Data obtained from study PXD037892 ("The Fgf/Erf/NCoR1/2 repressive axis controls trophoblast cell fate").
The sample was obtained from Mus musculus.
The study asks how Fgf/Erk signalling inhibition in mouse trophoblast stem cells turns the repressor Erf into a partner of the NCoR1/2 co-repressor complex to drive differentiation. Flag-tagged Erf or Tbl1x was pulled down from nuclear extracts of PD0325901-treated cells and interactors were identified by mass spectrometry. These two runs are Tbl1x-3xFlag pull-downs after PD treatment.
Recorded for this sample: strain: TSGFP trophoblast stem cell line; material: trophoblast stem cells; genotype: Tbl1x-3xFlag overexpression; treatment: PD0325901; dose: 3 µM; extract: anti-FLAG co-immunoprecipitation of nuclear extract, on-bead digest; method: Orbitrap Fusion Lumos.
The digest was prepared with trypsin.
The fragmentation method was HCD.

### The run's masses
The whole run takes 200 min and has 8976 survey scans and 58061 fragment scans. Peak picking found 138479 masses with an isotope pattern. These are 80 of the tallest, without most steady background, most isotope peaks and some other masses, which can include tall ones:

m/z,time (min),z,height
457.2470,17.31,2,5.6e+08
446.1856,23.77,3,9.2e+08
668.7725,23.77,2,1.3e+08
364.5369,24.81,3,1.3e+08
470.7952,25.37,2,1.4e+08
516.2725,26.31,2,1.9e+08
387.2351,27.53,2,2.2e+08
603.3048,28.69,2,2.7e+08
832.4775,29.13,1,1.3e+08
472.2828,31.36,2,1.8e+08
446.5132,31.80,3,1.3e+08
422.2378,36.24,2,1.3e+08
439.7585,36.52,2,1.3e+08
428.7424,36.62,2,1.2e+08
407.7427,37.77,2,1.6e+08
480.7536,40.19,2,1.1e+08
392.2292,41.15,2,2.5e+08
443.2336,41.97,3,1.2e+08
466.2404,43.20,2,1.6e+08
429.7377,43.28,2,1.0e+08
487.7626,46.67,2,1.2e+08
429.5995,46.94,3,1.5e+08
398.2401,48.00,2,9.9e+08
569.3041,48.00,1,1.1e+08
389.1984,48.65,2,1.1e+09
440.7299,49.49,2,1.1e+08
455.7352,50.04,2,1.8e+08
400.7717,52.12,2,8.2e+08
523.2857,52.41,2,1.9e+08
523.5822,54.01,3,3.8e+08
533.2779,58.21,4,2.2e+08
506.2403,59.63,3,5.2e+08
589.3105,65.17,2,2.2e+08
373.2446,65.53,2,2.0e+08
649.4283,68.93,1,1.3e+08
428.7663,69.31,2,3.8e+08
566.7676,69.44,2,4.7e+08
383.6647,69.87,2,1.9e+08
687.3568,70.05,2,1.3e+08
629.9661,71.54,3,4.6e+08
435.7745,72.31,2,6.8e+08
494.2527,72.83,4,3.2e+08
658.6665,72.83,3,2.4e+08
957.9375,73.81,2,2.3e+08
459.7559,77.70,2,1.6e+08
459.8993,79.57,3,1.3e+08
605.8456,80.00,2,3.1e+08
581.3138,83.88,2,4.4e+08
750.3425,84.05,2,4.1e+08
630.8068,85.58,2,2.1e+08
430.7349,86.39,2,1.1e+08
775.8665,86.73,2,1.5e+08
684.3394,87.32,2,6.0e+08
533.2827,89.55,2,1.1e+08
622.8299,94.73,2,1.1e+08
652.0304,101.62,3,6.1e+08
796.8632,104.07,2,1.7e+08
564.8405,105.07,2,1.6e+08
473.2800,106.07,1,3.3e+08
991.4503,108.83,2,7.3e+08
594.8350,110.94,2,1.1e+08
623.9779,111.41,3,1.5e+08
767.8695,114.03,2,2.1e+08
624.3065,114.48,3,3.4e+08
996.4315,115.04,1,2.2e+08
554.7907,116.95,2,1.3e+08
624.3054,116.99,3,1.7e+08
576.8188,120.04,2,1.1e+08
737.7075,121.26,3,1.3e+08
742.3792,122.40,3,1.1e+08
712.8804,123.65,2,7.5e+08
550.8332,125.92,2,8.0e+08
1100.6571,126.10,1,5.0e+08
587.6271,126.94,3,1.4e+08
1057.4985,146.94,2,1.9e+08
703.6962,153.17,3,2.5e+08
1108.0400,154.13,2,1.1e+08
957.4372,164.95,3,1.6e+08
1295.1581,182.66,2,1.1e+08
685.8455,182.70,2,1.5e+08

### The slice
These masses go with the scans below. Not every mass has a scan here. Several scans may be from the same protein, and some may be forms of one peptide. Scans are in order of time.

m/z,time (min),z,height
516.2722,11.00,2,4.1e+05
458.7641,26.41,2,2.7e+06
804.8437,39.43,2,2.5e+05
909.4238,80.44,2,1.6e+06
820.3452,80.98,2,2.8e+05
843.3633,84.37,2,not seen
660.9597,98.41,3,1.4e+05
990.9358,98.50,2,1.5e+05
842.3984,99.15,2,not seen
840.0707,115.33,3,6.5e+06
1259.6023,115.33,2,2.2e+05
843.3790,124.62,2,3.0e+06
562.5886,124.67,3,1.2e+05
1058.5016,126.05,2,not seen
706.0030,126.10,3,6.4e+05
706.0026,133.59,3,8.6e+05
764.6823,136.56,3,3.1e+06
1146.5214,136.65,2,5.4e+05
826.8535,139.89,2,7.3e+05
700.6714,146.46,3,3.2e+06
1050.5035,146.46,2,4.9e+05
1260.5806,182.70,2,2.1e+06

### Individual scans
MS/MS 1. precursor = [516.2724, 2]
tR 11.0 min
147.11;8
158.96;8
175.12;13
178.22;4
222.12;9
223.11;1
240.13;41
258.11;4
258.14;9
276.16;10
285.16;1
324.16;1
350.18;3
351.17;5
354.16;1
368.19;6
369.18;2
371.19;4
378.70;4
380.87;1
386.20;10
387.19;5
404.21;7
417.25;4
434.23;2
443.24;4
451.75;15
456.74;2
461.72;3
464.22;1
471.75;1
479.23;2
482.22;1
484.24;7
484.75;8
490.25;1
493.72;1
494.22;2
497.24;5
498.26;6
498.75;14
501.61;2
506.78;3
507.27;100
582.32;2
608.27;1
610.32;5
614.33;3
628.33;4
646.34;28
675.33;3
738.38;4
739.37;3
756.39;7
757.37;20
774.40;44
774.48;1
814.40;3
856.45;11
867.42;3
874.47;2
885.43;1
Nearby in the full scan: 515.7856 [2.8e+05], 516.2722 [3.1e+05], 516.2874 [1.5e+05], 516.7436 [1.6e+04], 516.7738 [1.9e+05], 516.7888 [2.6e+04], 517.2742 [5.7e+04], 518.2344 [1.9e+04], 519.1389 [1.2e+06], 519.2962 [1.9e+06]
Possible sequences:
- EKQELQEK (firm, 99%)
Protein: Unconventional myosin-XVIIIa (Myo18a, Q9JMH9)
Fragment ions: 147.11 y1+, 240.13 b2-H2O+, 258.11 internal QE, 258.14 b2+, 276.16 y2+, 368.19 b3-H2O+, 369.18 b3-NH3+, 371.19 internal QEL, 378.70 b6++, 386.20 b3+, 387.19 y3-NH3+, 404.21 y3+, 443.24 y7-NH3++, 451.75 y7++, 497.24 b4-H2O+, 507.27 precursor-H2O++, 610.32 b5-H2O+, 628.33 b5+, 646.34 y5+, 738.38 b6-H2O+, 756.39 b6+, 757.37 y6-NH3+, 774.40 y6+, 867.42 b7-H2O+, 885.43 b7+

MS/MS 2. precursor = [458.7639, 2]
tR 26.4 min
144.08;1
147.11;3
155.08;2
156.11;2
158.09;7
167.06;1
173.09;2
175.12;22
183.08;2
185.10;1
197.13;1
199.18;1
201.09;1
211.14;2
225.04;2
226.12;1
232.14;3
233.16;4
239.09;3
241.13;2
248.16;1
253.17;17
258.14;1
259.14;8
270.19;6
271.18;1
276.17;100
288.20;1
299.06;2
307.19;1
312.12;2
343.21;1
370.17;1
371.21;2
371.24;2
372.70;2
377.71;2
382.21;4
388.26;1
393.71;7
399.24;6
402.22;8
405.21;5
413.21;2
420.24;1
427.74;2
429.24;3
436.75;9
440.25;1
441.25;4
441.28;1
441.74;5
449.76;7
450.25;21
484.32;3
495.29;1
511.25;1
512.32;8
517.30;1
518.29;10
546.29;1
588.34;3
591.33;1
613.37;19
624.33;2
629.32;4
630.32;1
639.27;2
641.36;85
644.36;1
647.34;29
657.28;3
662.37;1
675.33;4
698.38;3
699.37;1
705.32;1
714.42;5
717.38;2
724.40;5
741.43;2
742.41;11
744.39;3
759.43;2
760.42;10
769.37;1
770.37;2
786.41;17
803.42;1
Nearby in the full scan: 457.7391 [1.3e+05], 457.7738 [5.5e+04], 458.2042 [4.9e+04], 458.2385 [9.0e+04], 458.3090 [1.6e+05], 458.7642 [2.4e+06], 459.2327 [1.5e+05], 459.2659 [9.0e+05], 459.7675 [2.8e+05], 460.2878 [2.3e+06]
Possible sequences:
- IRELETR (firm, 99%)
Protein: Unconventional myosin-XVIIIa (Myo18a, Q9JMH9) (or a close relative)
Fragment ions: 158.09 y1-NH3+, 175.12 y1+, 253.17 b2-NH3+, 259.14 y2-NH3+, 270.19 b2+, 276.17 y2+, 371.24 a3+, 382.21 b3-NH3+, 393.71 y6-NH3++, 399.24 b3+, 402.22 y6++, 405.21 y3+, 449.76 precursor-H2O++, 450.25 precursor-NH3++, 484.32 a4+, 495.29 b4-NH3+, 512.32 b4+, 518.29 y4+, 613.37 a5+, 624.33 b5-NH3+, 629.32 y5-H2O+, 641.36 b5+, 647.34 y5+, 714.42 a6+, 724.40 b6-H2O+, 742.41 b6+, 786.41 y6-NH3+

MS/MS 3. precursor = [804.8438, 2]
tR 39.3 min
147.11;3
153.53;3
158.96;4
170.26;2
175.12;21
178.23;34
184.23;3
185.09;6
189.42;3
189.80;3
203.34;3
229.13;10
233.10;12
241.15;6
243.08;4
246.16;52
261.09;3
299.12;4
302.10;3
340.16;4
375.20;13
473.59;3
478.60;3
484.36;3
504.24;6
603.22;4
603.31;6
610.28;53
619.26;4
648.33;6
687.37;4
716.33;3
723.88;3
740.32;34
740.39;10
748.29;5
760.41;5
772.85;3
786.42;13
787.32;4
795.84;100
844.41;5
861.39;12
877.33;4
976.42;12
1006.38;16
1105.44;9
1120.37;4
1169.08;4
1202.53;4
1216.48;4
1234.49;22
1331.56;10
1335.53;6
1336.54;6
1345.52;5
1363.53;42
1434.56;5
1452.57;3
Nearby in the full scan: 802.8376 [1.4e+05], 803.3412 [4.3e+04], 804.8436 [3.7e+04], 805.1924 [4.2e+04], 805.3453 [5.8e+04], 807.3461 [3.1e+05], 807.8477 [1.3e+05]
Possible sequences:
- EMESRDEEVEEAR (firm, 99%)
Protein: Unconventional myosin-XVIIIa (Myo18a, Q9JMH9)
Fragment ions: 175.12 y1+, 229.13 y2-NH3+, 233.10 a2+, 243.08 b2-H2O+, 246.16 y2+, 261.09 b2+, 375.20 y3+, 504.24 y4+, 603.31 y5+, 610.28 y10++, 740.32 y12++, 748.29 b6+, 795.84 precursor-H2O++, 861.39 y7+, 877.33 b7+, 976.42 y8+, 1006.38 b8+, 1105.44 b9+, 1202.53 y10-NH3+, 1216.48 b10-H2O+, 1234.49 b10+, 1331.56 y11-NH3+, 1335.53 a11+, 1336.54 a11+ isotope, 1345.52 b11-H2O+, 1363.53 b11+, 1434.56 b12+

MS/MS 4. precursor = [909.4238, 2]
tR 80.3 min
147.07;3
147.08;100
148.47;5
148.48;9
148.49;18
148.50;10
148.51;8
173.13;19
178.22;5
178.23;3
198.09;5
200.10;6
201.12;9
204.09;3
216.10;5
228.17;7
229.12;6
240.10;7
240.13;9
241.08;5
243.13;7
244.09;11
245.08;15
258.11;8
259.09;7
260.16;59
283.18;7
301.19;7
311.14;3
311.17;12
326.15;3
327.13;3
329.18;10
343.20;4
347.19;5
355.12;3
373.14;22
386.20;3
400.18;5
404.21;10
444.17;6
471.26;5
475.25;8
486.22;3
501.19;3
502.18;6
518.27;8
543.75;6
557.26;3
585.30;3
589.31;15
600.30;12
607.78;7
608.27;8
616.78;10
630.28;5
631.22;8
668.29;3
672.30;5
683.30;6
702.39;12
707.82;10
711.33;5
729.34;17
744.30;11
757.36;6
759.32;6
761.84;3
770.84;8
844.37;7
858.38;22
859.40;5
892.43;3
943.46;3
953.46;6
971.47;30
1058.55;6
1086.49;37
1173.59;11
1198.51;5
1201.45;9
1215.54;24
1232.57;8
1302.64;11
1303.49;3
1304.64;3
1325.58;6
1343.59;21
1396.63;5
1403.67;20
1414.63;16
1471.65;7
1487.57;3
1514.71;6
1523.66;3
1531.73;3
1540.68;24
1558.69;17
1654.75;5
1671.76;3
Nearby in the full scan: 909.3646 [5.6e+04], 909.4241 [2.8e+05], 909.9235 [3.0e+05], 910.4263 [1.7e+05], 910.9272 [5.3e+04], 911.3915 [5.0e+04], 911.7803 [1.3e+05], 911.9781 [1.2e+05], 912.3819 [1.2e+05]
Possible sequences:
- VKDQEEELDEQAGSIQ (firm, 99%)
Protein: Unconventional myosin-XVIIIa (Myo18a, Q9JMH9)
Fragment ions: 147.08 y1+, 173.13 internal SI-CO, 198.09 internal AGS-H2O, 200.10 internal QA, 201.12 internal SI, 216.10 internal AGS, 228.17 b2+, 229.12 internal LD, 240.10 internal QE-H2O, 241.08 internal EE-H2O, 243.13 y2-NH3+, 244.09 internal DQ, 245.08 internal DE, 258.11 internal QE, 259.09 internal EE, 260.16 y2+, 329.18 y3-H2O+, 343.20 b3+, 347.19 y3+, 355.12 internal DQE-H2O, 373.14 internal DQE, 386.20 y4-H2O+, 404.21 y4+, 444.17 internal DEQA, 471.26 b4+, 475.25 y5+, 486.22 internal LDEQ, 502.18 internal DQEE, 543.75 b9++, 585.30 y6-H2O+, 600.30 b5+, 608.27 b10++, 672.30 b11++, 707.82 b12++, 711.33 b6-H2O+, 729.34 b6+, 770.84 b14-H2O++, 858.38 b7+, 953.46 b8-H2O+, 971.47 b8+, 1086.49 b9+, 1198.51 b10-NH3+, 1215.54 b10+, 1325.58 b11-H2O+, 1343.59 b11+, 1396.63 b12-H2O+, 1414.63 b12+, 1471.65 b13+, 1540.68 b14-H2O+, 1558.69 b14+, 1654.75 b15-NH3+, 1671.76 b15+

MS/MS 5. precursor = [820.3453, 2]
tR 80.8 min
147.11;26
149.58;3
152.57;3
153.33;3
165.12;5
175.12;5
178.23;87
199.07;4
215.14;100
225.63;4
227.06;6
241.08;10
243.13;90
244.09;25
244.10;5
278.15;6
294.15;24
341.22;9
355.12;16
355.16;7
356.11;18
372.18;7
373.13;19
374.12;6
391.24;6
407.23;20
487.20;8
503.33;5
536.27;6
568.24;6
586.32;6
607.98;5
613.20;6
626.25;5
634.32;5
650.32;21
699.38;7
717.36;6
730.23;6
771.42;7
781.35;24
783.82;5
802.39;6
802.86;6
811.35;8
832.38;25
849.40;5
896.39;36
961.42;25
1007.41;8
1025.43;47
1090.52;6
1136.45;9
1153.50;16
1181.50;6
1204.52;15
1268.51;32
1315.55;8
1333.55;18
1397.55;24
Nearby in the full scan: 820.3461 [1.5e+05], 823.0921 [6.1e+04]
Possible sequences:
- LEEDQEDMNELM(ox)K (firm, 98%)
Protein: Unconventional myosin-XVIIIa (Myo18a, Q9JMH9)
Fragment ions: 147.11 y1+, 215.14 a2+, 243.13 b2+, 244.09 internal DQ, 294.15 y2+, 355.12 internal EDQ-H2O, 356.11 internal EED-H2O, 372.18 b3+, 373.13 internal EDQ, 374.12 internal EED, 407.23 y3+, 487.20 b4+, 536.27 y4+, 568.24 y9-H2O++, 586.32 y5-CH4SO+, 626.25 y10-NH3++, 650.32 y5+, 717.36 y6-CH4SO+, 781.35 y6+, 832.38 y7-CH4SO+, 896.39 y7+, 961.42 y8-CH4SO+, 1007.41 y8-H2O+, 1025.43 y8+, 1136.45 y9-NH3+, 1204.52 y10-CH4SO+, 1268.51 y10+, 1333.55 y11-CH4SO+, 1397.55 y11+

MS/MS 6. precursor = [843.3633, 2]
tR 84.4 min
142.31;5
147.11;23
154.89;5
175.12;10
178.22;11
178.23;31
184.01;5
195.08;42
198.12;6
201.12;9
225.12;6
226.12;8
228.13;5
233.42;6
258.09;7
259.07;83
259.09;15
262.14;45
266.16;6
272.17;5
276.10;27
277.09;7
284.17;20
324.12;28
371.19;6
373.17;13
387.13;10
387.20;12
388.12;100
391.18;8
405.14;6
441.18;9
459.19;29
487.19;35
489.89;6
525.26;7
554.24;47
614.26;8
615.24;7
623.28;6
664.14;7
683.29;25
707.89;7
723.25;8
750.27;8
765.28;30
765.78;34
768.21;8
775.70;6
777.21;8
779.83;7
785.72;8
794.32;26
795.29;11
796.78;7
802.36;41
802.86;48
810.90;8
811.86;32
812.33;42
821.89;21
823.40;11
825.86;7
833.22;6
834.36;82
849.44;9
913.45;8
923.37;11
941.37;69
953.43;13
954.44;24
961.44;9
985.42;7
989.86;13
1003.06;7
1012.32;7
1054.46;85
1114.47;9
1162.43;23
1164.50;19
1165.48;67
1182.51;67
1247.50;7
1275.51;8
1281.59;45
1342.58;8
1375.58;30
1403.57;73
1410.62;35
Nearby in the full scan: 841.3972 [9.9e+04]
Possible sequences:
- QM(ox)EVQLEEEYEDK (firm, 99%)
Protein: Unconventional myosin-XVIIIa (Myo18a, Q9JMH9)
Fragment ions: 147.11 y1+, 228.13 internal VQ, 258.09 b2-H2O+, 259.07 b2-NH3+, 259.09 internal EE, 262.14 y2+, 276.10 b2+, 277.09 internal M(ox)E, 371.19 internal QLE, 373.17 y3-H2O+, 387.13 b3-H2O+, 388.12 b3-NH3+, 391.18 y3+, 405.14 b3+, 487.19 b4-NH3+, 554.24 y4+, 614.26 b5-H2O+, 615.24 b5-NH3+, 683.29 y5+, 794.32 y6-H2O+, 795.29 y6-NH3+, 812.33 y6+, 834.36 precursor-H2O++, 923.37 y7-H2O+, 941.37 y7+, 985.42 b8-H2O+, 1054.46 y8+, 1114.47 b9-H2O+, 1164.50 y9-H2O+, 1165.48 y9-NH3+, 1182.51 y9+, 1281.59 y10+, 1410.62 y11+

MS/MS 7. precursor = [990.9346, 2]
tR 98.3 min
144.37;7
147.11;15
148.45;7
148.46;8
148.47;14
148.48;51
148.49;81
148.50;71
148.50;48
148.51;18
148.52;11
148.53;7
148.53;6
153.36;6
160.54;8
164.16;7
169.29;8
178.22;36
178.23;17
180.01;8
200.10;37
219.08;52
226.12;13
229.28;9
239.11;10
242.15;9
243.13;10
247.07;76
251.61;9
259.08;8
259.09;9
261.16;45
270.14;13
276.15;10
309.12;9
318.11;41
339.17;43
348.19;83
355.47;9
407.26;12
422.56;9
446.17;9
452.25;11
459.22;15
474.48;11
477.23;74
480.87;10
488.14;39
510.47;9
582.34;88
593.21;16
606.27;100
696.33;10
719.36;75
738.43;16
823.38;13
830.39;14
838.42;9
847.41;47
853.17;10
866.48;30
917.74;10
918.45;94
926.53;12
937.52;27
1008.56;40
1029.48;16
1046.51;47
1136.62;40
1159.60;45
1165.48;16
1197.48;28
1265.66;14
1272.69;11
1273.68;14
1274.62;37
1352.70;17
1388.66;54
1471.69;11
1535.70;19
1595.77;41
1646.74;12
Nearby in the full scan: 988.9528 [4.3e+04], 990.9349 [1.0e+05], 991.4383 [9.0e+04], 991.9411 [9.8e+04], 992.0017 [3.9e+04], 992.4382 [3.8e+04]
Possible sequences:
- DMAQM(ox)NDLQAQIEESNK (firm, 99%)
Protein: Unconventional myosin-XVIIIa (Myo18a, Q9JMH9)
Fragment ions: 147.11 y1+, 200.10 internal AQ, 219.08 a2+, 242.15 internal LQ, 243.13 internal IE, 247.07 b2+, 259.09 internal EE, 261.16 y2+, 318.11 b3+, 348.19 y3+, 446.17 b4+, 459.22 y4-H2O+, 477.23 y4+, 593.21 b5+, 606.27 y5+, 719.36 y6+, 823.38 y14-H2O++, 830.39 y7-NH3+, 847.41 y7+, 918.45 y8+, 1029.48 y9-NH3+, 1046.51 y9+, 1159.60 y10+, 1274.62 y11+, 1388.66 y12+, 1535.70 y13+, 1646.74 y14-NH3+

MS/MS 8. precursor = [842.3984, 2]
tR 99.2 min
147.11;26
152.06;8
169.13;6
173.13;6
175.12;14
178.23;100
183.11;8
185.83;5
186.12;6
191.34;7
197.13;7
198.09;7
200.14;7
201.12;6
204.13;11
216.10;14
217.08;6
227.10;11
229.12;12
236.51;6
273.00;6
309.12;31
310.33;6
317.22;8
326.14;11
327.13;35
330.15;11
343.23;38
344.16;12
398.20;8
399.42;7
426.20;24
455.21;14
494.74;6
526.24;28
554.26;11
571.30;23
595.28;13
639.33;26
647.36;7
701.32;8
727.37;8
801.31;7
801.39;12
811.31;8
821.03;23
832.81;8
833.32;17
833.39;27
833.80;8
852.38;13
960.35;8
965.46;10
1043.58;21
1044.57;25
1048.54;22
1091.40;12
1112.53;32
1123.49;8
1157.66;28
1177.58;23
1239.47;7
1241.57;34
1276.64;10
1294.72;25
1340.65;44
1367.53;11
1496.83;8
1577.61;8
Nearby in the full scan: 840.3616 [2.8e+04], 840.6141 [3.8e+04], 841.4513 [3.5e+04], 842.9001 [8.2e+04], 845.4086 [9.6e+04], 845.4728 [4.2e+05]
Possible sequences:
- QSQVEFLEQSM(ox)VDK (firm, 99%)
Protein: Unconventional myosin-XVIIIa (Myo18a, Q9JMH9)
Fragment ions: 147.11 y1+, 198.09 b2-H2O+, 216.10 b2+, 326.14 b3-H2O+, 327.13 b3-NH3+, 344.16 b3+, 426.20 b4-NH3+, 554.26 b5-H2O+, 595.28 y5+, 701.32 b6-H2O+, 833.39 precursor-H2O++, 852.38 y7+, 965.46 y8+, 1112.53 y9+, 1177.58 y10-CH4SO+, 1241.57 y10+, 1276.64 y11-CH4SO+, 1340.65 y11+

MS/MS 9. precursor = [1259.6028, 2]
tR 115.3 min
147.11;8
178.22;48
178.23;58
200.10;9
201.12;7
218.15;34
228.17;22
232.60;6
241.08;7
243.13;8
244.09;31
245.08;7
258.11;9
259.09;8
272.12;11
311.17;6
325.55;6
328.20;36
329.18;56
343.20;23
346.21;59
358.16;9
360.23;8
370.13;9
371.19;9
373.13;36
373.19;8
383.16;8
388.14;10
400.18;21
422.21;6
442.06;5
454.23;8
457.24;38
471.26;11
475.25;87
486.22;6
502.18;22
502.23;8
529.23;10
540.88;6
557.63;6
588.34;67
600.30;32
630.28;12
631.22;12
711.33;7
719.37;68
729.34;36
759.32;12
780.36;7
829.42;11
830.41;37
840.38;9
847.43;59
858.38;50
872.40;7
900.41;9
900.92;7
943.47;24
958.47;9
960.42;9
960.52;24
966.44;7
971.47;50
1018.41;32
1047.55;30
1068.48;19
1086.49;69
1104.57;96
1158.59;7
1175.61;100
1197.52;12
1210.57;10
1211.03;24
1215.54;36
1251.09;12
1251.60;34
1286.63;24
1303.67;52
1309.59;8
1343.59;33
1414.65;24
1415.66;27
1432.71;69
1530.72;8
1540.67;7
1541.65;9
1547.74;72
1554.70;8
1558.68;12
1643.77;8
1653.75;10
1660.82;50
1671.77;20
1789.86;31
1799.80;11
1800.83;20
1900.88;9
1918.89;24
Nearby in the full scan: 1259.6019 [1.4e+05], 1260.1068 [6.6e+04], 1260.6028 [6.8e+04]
Against scan 4, this peptide measures about 700.36 Da heavier. The peaks in common include that scan's b6+, b7+, b8+, b9+, b10+, b11+, b14+ and b15+. Shifted by that mass: that scan's y1+ to 847.43 (y7+ here), y2+ to 960.52 (y8+ here), y3+ to 1047.55 (y9+ here), y4+ to 1104.57 (y10+ here), y5+ to 1175.61 (y11+ here).
Possible sequences:
- VKDQEEELDEQAGSIQMLEQAK (firm, 99%)
Protein: Unconventional myosin-XVIIIa (Myo18a, Q9JMH9)
Fragment ions: 147.11 y1+, 200.10 internal QA, 201.12 y2-NH3+, 218.15 y2+, 228.17 b2+, 241.08 internal EE-H2O, 243.13 internal EL, 244.09 internal DQ, 245.08 internal DE, 258.11 internal QE, 259.09 internal EE, 328.20 y3-H2O+, 329.18 y3-NH3+, 343.20 b3+, 346.21 y3+, 370.13 internal EEE-H2O, 371.19 internal LEQ, 373.13 internal DQE, 373.19 internal IQM, 388.14 internal EEE, 454.23 b4-NH3+, 457.24 y4-H2O+, 471.26 b4+, 475.25 y4+, 486.22 internal LDEQ, 502.18 internal DQEE, 502.23 internal QMLE, 588.34 y5+, 600.30 b5+, 711.33 b6-H2O+, 719.37 y6+, 729.34 b6+, 829.42 y7-H2O+, 830.41 y7-NH3+, 840.38 b7-H2O+, 847.43 y7+, 858.38 b7+, 900.41 b16++, 943.47 a8+, 960.52 y8+, 971.47 b8+, 1047.55 y9+, 1068.48 b9-H2O+, 1086.49 b9+, 1104.57 y10+, 1158.59 y11-NH3+, 1175.61 y11+, 1197.52 b10-H2O+, 1215.54 b10+, 1251.09 precursor-NH3++, 1251.60 precursor-NH3++ isotope, 1286.63 y12-NH3+, 1303.67 y12+, 1343.59 b11+, 1432.71 y13+, 1530.72 y14-NH3+, 1540.67 b14-H2O+, 1541.65 b14-NH3+, 1547.74 y14+, 1558.68 b14+, 1643.77 a15+, 1653.75 b15-H2O+, 1660.82 y15+, 1671.77 b15+, 1789.86 y16+, 1900.88 y17-H2O+, 1918.89 y17+

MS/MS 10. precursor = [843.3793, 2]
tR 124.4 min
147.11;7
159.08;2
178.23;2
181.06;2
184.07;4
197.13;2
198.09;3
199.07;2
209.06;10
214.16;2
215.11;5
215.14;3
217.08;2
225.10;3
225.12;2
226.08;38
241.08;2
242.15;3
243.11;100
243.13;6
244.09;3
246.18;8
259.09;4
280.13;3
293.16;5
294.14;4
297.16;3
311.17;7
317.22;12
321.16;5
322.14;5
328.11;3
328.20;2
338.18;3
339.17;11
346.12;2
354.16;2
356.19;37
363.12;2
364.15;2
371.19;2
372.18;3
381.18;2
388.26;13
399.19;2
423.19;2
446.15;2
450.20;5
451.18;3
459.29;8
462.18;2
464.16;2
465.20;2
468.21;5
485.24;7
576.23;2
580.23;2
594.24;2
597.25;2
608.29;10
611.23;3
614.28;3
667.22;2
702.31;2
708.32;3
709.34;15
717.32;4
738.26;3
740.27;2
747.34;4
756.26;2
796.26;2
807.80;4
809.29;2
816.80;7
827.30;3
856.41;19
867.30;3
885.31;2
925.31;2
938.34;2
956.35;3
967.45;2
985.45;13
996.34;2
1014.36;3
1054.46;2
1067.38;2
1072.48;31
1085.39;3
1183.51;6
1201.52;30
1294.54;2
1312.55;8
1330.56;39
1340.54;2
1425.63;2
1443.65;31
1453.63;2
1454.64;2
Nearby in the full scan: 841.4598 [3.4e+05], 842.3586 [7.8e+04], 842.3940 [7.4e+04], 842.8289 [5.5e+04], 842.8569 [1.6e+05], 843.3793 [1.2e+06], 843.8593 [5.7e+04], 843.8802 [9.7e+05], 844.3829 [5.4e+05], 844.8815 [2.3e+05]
Possible sequences:
- NQLEESEFTC(mmts)AAAVK (firm, 99%)
Protein: Unconventional myosin-XVIIIa (Myo18a, Q9JMH9)
Fragment ions: 147.11 y1+, 199.07 internal ES-H2O, 214.16 internal QL-CO, 215.11 a2+, 215.14 internal LE-CO, 217.08 internal ES, 225.10 b2-H2O+, 225.12 internal LE-H2O, 226.08 b2-NH3+, 241.08 internal EE-H2O, 242.15 internal QL, 243.11 b2+, 243.13 internal LE, 246.18 y2+, 259.09 internal EE, 317.22 y3+, 328.11 internal EES-H2O, 328.20 a3+, 338.18 b3-H2O+, 339.17 b3-NH3+, 346.12 internal EES, 354.16 internal LEE-H2O, 356.19 b3+, 363.12 internal C(mmts)AAA, 364.15 internal SEF, 371.19 internal QLE, 372.18 internal LEE, 388.26 y4+, 459.29 y5+, 465.20 internal SEFT, 468.21 b4-NH3+, 485.24 b4+, 597.25 b5-NH3+, 608.29 y6+, 614.28 b5+, 709.34 y7+, 856.41 y8+, 967.45 y9-H2O+, 985.45 y9+, 1054.46 y10-H2O+, 1072.48 y10+, 1183.51 y11-H2O+, 1201.52 y11+, 1312.55 y12-H2O+, 1330.56 y12+, 1443.65 y13+

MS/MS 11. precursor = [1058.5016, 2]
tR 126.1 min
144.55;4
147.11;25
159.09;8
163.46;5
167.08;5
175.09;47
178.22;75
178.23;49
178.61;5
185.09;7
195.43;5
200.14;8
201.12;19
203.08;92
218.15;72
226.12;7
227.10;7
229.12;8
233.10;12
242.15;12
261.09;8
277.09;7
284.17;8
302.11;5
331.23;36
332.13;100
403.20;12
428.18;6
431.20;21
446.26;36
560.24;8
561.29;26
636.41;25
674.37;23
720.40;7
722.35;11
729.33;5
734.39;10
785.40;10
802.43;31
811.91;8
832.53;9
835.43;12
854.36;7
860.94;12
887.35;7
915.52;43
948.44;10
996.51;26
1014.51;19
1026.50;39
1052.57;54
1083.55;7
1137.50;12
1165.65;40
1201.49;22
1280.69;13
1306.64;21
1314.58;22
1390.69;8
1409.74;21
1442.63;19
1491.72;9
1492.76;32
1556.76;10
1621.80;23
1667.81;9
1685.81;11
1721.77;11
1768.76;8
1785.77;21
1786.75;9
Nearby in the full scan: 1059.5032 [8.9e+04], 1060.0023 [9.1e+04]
Possible sequences:
- AMEVEM(ox)EDLHLQIDDIAK (firm, 99%)
Protein: Unconventional myosin-XVIIIa (Myo18a, Q9JMH9)
Fragment ions: 147.11 y1+, 175.09 a2+, 200.14 y2-H2O+, 201.12 y2-NH3+, 203.08 b2+, 218.15 y2+, 229.12 internal EV, 233.10 internal ME-CO, 242.15 internal LQ, 261.09 internal ME, 277.09 internal EM(ox), 331.23 y3+, 332.13 b3+, 403.20 a4+, 431.20 b4+, 446.26 y4+, 560.24 b5+, 561.29 y5+, 674.37 y6+, 785.40 y7-NH3+, 802.43 y7+, 887.35 b8-CH4SO+, 915.52 y8+, 1052.57 y9+, 1137.50 b10-CH4SO+, 1165.65 y10+, 1201.49 b10+, 1280.69 y11+, 1314.58 b11+, 1409.74 y12+, 1442.63 b12+, 1491.72 b13-CH4SO+, 1492.76 y13-CH4SO+, 1556.76 y13+, 1621.80 y14-CH4SO+, 1667.81 y14-H2O+, 1685.81 y14+, 1721.77 b15-CH4SO+, 1768.76 b15-NH3+, 1785.77 b15+

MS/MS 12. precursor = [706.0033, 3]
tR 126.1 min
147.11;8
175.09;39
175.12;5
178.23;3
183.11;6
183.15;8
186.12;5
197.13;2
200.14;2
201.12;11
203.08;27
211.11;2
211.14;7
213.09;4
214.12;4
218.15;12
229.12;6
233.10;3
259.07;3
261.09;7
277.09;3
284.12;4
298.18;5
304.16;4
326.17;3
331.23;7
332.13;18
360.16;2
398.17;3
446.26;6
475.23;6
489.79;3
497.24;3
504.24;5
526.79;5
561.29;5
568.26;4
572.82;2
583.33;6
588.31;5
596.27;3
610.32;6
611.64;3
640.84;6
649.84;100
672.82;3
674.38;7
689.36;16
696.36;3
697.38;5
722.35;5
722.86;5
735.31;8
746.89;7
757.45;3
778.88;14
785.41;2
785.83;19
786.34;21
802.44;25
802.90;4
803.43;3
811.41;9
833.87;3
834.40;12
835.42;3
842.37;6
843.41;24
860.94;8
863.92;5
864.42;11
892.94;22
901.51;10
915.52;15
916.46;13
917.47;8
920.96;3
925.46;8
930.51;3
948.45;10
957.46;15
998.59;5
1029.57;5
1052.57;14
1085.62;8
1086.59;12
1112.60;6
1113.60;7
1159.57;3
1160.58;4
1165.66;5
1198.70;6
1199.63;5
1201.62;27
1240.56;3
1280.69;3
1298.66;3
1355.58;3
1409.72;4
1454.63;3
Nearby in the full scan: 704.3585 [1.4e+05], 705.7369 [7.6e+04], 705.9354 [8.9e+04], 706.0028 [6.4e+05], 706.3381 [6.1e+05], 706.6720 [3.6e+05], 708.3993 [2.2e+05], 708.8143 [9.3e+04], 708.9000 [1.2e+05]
The same neutral mass as scan 11, in a different charge state and at about the same time. Recurring here: scan 11's y4+, y5+, y6+, y8+, y9+, y10+, y11+ and y12+.
Possible sequences:
- AMEVEM(ox)EDLHLQIDDIAK (firm, 99%)
Protein: Unconventional myosin-XVIIIa (Myo18a, Q9JMH9)
Fragment ions: 147.11 y1+, 175.09 a2+, 200.14 y2-H2O+, 201.12 y2-NH3+, 203.08 b2+, 218.15 y2+, 331.23 y3+, 332.13 b3+, 360.16 internal MEV, 446.26 y4+, 526.79 y9++, 561.29 y5+, 583.33 y10++, 640.84 y11++, 674.38 y6+, 696.36 y12-H2O++, 746.89 y13-CH4SO++, 778.88 y13++, 785.41 y7-NH3+, 811.41 y14-CH4SO++, 834.40 y14-H2O++, 843.41 y14++, 860.94 y15-CH4SO++, 892.94 y15++, 915.52 y8+, 925.46 y16-CH4SO++, 948.45 y16-H2O++, 957.46 y16++, 1052.57 y9+, 1165.66 y10+, 1280.69 y11+, 1409.72 y12+

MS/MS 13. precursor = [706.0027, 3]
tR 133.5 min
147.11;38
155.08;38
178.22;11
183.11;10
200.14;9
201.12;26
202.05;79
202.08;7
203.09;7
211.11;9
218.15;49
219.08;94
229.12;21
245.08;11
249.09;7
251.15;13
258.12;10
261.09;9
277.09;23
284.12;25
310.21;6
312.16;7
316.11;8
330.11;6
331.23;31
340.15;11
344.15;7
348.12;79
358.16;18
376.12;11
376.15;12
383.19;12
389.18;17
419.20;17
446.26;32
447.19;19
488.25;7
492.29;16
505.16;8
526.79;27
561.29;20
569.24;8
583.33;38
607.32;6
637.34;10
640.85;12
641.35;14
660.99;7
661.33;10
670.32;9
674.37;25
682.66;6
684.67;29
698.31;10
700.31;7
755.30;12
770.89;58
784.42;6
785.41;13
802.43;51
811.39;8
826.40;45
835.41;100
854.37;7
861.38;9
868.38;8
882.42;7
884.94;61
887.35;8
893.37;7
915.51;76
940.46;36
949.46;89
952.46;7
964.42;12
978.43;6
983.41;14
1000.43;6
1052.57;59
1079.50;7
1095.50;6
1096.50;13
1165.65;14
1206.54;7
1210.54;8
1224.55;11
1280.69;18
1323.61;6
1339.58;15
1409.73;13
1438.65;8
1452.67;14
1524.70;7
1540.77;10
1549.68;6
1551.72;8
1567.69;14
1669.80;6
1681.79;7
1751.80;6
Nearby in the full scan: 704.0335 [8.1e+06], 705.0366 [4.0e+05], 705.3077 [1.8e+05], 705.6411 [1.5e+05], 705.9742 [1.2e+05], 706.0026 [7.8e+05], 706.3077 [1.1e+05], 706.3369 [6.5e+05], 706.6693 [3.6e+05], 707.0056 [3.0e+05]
The same precursor as scan 12, but 7 min later. A modification may sit on another residue here, which would move the fragments between the two sites. Shared peaks include that scan's y8+, y9+, y9++, y10+, y10++, y11+, y11++ and y12+.
Possible sequences:
- AM(ox)EVEMEDLHLQIDDIAK (firm, 99%)
Protein: Unconventional myosin-XVIIIa (Myo18a, Q9JMH9)
Fragment ions: 147.11 y1+, 155.08 b2-CH4SO+, 200.14 y2-H2O+, 201.12 y2-NH3+, 211.11 internal EV-H2O, 218.15 y2+, 219.08 b2+, 229.12 internal EV, 245.08 internal ED, 249.09 internal M(ox)E-CO, 251.15 internal LH, 261.09 internal EM, 277.09 internal M(ox)E, 284.12 b3-CH4SO+, 330.11 b3-H2O+, 331.23 y3+, 340.15 internal EVE-H2O, 344.15 internal IDD, 348.12 b3+, 358.16 internal EVE, 376.12 internal MED, 376.15 internal M(ox)EV, 383.19 b4-CH4SO+, 419.20 a4+, 446.26 y4+, 447.19 b4+, 492.29 internal LHLQ, 505.16 internal EMED, 526.79 y9++, 561.29 y5+, 583.33 y10++, 640.85 y11++, 641.35 y11++ isotope, 674.37 y6+, 684.67 precursor-CH4SO+++, 770.89 y13++, 784.42 y7-H2O+, 785.41 y7-NH3+, 802.43 y7+, 826.40 y14-H2O++, 835.41 y14++, 884.94 y15++, 887.35 b8-CH4SO+, 915.51 y8+, 940.46 y16-H2O++, 949.46 y16++, 1000.43 b9-CH4SO+, 1052.57 y9+, 1165.65 y10+, 1280.69 y11+, 1409.73 y12+, 1540.77 y13+, 1669.80 y14+

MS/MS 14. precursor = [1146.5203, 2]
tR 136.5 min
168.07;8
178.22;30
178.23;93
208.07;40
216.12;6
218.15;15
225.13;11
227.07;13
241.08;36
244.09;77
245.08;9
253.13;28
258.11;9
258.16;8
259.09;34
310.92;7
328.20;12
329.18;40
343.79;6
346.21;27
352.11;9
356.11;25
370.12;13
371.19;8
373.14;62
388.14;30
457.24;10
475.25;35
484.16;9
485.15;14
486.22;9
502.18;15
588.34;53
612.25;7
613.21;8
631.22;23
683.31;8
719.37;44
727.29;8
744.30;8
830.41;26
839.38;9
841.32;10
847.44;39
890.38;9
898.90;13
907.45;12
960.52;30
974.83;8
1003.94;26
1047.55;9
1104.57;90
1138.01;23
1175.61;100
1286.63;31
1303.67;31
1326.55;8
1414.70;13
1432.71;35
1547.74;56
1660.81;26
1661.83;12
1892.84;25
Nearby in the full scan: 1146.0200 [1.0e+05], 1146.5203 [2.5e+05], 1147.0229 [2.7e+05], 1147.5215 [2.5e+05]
Possible sequences:
- DQEEELDEQAGSIQMLEQAK isolated at M+1 (firm, 99%)
Protein: Unconventional myosin-XVIIIa (Myo18a, Q9JMH9)
Fragment ions: 218.15 y2+, 227.07 b2-NH3+, 241.08 internal EE-H2O, 244.09 b2+, 245.08 internal DE, 258.11 internal QE, 259.09 internal EE, 328.20 y3-H2O+, 329.18 y3-NH3+, 346.21 y3+, 356.11 b3-NH3+, 370.12 internal EEE-H2O, 371.19 internal LEQ, 373.14 b3+, 388.14 internal EEE, 457.24 y4-H2O+, 475.25 y4+, 484.16 b4-H2O+, 485.15 b4-NH3+, 486.22 internal LDEQ, 502.18 b4+, 588.34 y5+, 613.21 b5-H2O+, 631.22 b5+, 719.37 y6+, 744.30 b6+, 830.41 y7-NH3+, 841.32 b7-H2O+, 847.44 y7+, 960.52 y8+, 1047.55 y9+, 1104.57 y10+, 1175.61 y11+, 1286.63 y12-NH3+, 1303.67 y12+, 1414.70 y13-H2O+, 1432.71 y13+, 1547.74 y14+, 1660.81 y15+

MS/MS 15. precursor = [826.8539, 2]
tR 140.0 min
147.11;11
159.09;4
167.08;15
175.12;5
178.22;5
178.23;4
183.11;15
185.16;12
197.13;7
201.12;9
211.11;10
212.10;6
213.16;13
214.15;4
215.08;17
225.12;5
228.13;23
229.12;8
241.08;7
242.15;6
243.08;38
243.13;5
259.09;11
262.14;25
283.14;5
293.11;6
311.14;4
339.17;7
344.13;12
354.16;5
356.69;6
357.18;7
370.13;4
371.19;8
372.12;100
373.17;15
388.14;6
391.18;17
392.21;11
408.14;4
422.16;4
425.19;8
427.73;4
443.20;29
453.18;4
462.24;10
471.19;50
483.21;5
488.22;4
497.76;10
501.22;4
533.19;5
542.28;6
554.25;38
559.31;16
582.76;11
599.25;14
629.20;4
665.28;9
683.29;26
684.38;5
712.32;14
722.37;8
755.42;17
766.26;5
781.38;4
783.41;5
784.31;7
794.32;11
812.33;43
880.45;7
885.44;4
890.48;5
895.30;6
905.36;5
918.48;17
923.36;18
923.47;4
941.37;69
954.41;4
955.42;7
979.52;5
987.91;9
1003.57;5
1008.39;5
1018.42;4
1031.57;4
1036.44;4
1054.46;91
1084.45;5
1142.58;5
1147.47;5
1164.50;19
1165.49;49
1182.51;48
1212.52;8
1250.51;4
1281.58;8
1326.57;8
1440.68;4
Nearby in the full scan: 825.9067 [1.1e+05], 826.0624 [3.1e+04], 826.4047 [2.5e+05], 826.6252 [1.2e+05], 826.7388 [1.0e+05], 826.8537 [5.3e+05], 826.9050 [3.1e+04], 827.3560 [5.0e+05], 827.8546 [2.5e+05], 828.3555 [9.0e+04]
Compared with scan 6, this peptide measures about 33.02 Da lighter. Recurring here: scan 6's y3+, y4+, y5+, y6+, y7+, y8+, y9+ and y10+. Moved by the same mass: scan 6's b2+ to 243.08, b3+ to 372.12.
Possible sequences:
- (pyro)-QMEVQLEEEYEDK (firm, 99%)
Protein: Unconventional myosin-XVIIIa (Myo18a, Q9JMH9)
Fragment ions: 147.11 y1+, 201.12 internal EV-CO, 211.11 internal EV-H2O, 214.15 internal QL-CO, 215.08 a2+, 225.12 internal LE-H2O, 228.13 internal VQ, 229.12 internal EV, 241.08 internal EE-H2O, 242.15 internal QL, 243.08 b2+, 243.13 internal LE, 259.09 internal EE, 262.14 y2+, 293.11 internal EY, 339.17 internal EVQ-H2O, 344.13 a3+, 357.18 internal EVQ, 370.13 internal EEE-H2O, 371.19 internal QLE, 372.12 b3+, 373.17 y3-H2O+, 388.14 internal EEE, 391.18 y3+, 408.14 internal YED, 422.16 internal EEY, 443.20 a4+, 453.18 b4-H2O+, 471.19 b4+, 488.22 internal MEVQ, 501.22 internal LEEE, 554.25 y4+, 582.76 y9-H2O++, 599.25 b5+, 665.28 y5-H2O+, 683.29 y5+, 794.32 y6-H2O+, 812.33 y6+, 923.36 y7-H2O+, 941.37 y7+, 1036.44 y8-H2O+, 1054.46 y8+, 1164.50 y9-H2O+, 1165.49 y9-NH3+, 1182.51 y9+, 1281.58 y10+
Probably co-isolated: RPAASSAAAASAAASSPAGGGGEAQELLEHC(mmts)GVC(mmts)R/4 at m/z 826.37, with 175.12 y1+, 629.20 y5+, 766.26 y6+, 783.41 b9+, 895.30 y7+, 1008.39 y8+, 1250.51 y10+

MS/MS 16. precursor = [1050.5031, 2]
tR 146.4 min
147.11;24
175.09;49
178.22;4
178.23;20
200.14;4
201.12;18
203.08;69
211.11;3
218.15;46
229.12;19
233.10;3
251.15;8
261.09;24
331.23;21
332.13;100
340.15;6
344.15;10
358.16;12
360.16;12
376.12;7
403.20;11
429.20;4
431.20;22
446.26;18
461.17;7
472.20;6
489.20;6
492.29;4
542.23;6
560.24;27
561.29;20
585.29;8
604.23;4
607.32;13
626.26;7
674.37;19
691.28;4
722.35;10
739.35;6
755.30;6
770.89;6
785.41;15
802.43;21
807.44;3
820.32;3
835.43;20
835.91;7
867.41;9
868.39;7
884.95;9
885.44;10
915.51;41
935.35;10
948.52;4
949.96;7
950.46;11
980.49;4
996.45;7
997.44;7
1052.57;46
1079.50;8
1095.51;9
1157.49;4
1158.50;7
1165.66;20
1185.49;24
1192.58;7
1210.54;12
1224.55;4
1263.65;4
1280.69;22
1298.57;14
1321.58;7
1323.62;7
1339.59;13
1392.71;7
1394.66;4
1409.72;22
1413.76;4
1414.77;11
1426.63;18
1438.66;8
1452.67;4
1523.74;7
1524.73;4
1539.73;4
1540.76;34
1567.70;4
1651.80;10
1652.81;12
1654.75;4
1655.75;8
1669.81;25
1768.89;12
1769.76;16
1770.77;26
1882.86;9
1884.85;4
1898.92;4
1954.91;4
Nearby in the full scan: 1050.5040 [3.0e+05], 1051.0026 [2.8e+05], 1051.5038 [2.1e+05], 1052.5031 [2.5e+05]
Against scan 13, this peptide measures about 15.99 Da lighter. Shared peaks include that scan's y9+, y10+, y11+, y12+, y13+, y13++, y14+ and y15++. Shifted by that mass: that scan's b2+ to 203.08, b3+ to 332.13, b4+ to 431.20.
Possible sequences:
- AMEVEMEDLHLQIDDIAK (firm, 99%)
Protein: Unconventional myosin-XVIIIa (Myo18a, Q9JMH9)
Fragment ions: 147.11 y1+, 175.09 a2+, 200.14 y2-H2O+, 201.12 y2-NH3+, 203.08 b2+, 211.11 internal EV-H2O, 218.15 y2+, 229.12 internal EV, 233.10 internal ME-CO, 251.15 internal LH, 261.09 internal ME, 331.23 y3+, 332.13 b3+, 340.15 internal EVE-H2O, 344.15 internal IDD, 358.16 internal EVE, 360.16 internal MEV, 376.12 internal MED, 403.20 a4+, 431.20 b4+, 446.26 y4+, 472.20 internal QIDD, 489.20 internal MEVE, 492.29 internal LHLQ, 542.23 b5-H2O+, 560.24 b5+, 561.29 y5+, 674.37 y6+, 691.28 b6+, 770.89 y13++, 785.41 y7-NH3+, 802.43 y7+, 820.32 b7+, 884.95 y15++, 885.44 y15++ isotope, 915.51 y8+, 935.35 b8+, 1052.57 y9+, 1157.49 a10+, 1165.66 y10+, 1185.49 b10+, 1263.65 y11-NH3+, 1280.69 y11+, 1298.57 b11+, 1409.72 y12+, 1426.63 b12+, 1523.74 y13-NH3+, 1539.73 b13+, 1540.76 y13+, 1651.80 y14-H2O+, 1652.81 y14-H2O+ isotope, 1654.75 b14+, 1669.81 y14+, 1768.89 y15+, 1769.76 b15+, 1770.77 b15+ isotope, 1882.86 b16+

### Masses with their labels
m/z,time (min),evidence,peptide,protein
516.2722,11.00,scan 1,EKQELQEK,Myo18a
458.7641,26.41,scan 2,IRELETR,Myo18a (or a close relative)
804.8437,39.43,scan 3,EMESRDEEVEEAR,Myo18a
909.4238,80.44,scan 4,VKDQEEELDEQAGSIQ,Myo18a
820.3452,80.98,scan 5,LEEDQEDMNELM(ox)K,Myo18a
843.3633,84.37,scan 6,QM(ox)EVQLEEEYEDK,Myo18a
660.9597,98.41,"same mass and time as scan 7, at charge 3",DMAQM(ox)NDLQAQIEESNK,Myo18a
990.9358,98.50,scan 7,DMAQM(ox)NDLQAQIEESNK,Myo18a
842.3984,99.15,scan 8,QSQVEFLEQSM(ox)VDK,Myo18a
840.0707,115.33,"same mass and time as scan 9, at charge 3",VKDQEEELDEQAGSIQMLEQAK,Myo18a
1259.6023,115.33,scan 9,VKDQEEELDEQAGSIQMLEQAK,Myo18a
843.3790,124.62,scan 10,NQLEESEFTC(mmts)AAAVK,Myo18a
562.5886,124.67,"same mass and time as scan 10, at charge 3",NQLEESEFTC(mmts)AAAVK,Myo18a
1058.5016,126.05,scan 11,AMEVEM(ox)EDLHLQIDDIAK,Myo18a
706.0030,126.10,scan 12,AMEVEM(ox)EDLHLQIDDIAK,Myo18a
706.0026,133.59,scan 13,AM(ox)EVEMEDLHLQIDDIAK,Myo18a
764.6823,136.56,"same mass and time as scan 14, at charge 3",DQEEELDEQAGSIQMLEQAK isolated at M+1,Myo18a
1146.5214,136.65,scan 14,DQEEELDEQAGSIQMLEQAK isolated at M+1,Myo18a
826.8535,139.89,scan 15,(pyro)-QMEVQLEEEYEDK,Myo18a
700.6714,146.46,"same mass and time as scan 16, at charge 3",AMEVEMEDLHLQIDDIAK,Myo18a
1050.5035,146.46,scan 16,AMEVEMEDLHLQIDDIAK,Myo18a
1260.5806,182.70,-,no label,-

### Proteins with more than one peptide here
- Scans 1, 2, 3, 4, 5, 6, 7, 8, 9, 10, 11, 12, 13, 14, 15 and 16: 12 peptides of Unconventional myosin-XVIIIa (Myo18a, Q9JMH9). These scans cover residues 1547-1568, 1585-1597, 1606-1618, 1686-1700, 1704-1721, 1744-1756, 1768-1792, 1797-1810 and 1820-1826 of its 2050 residues. 1 of the peptides could also come from a close relative.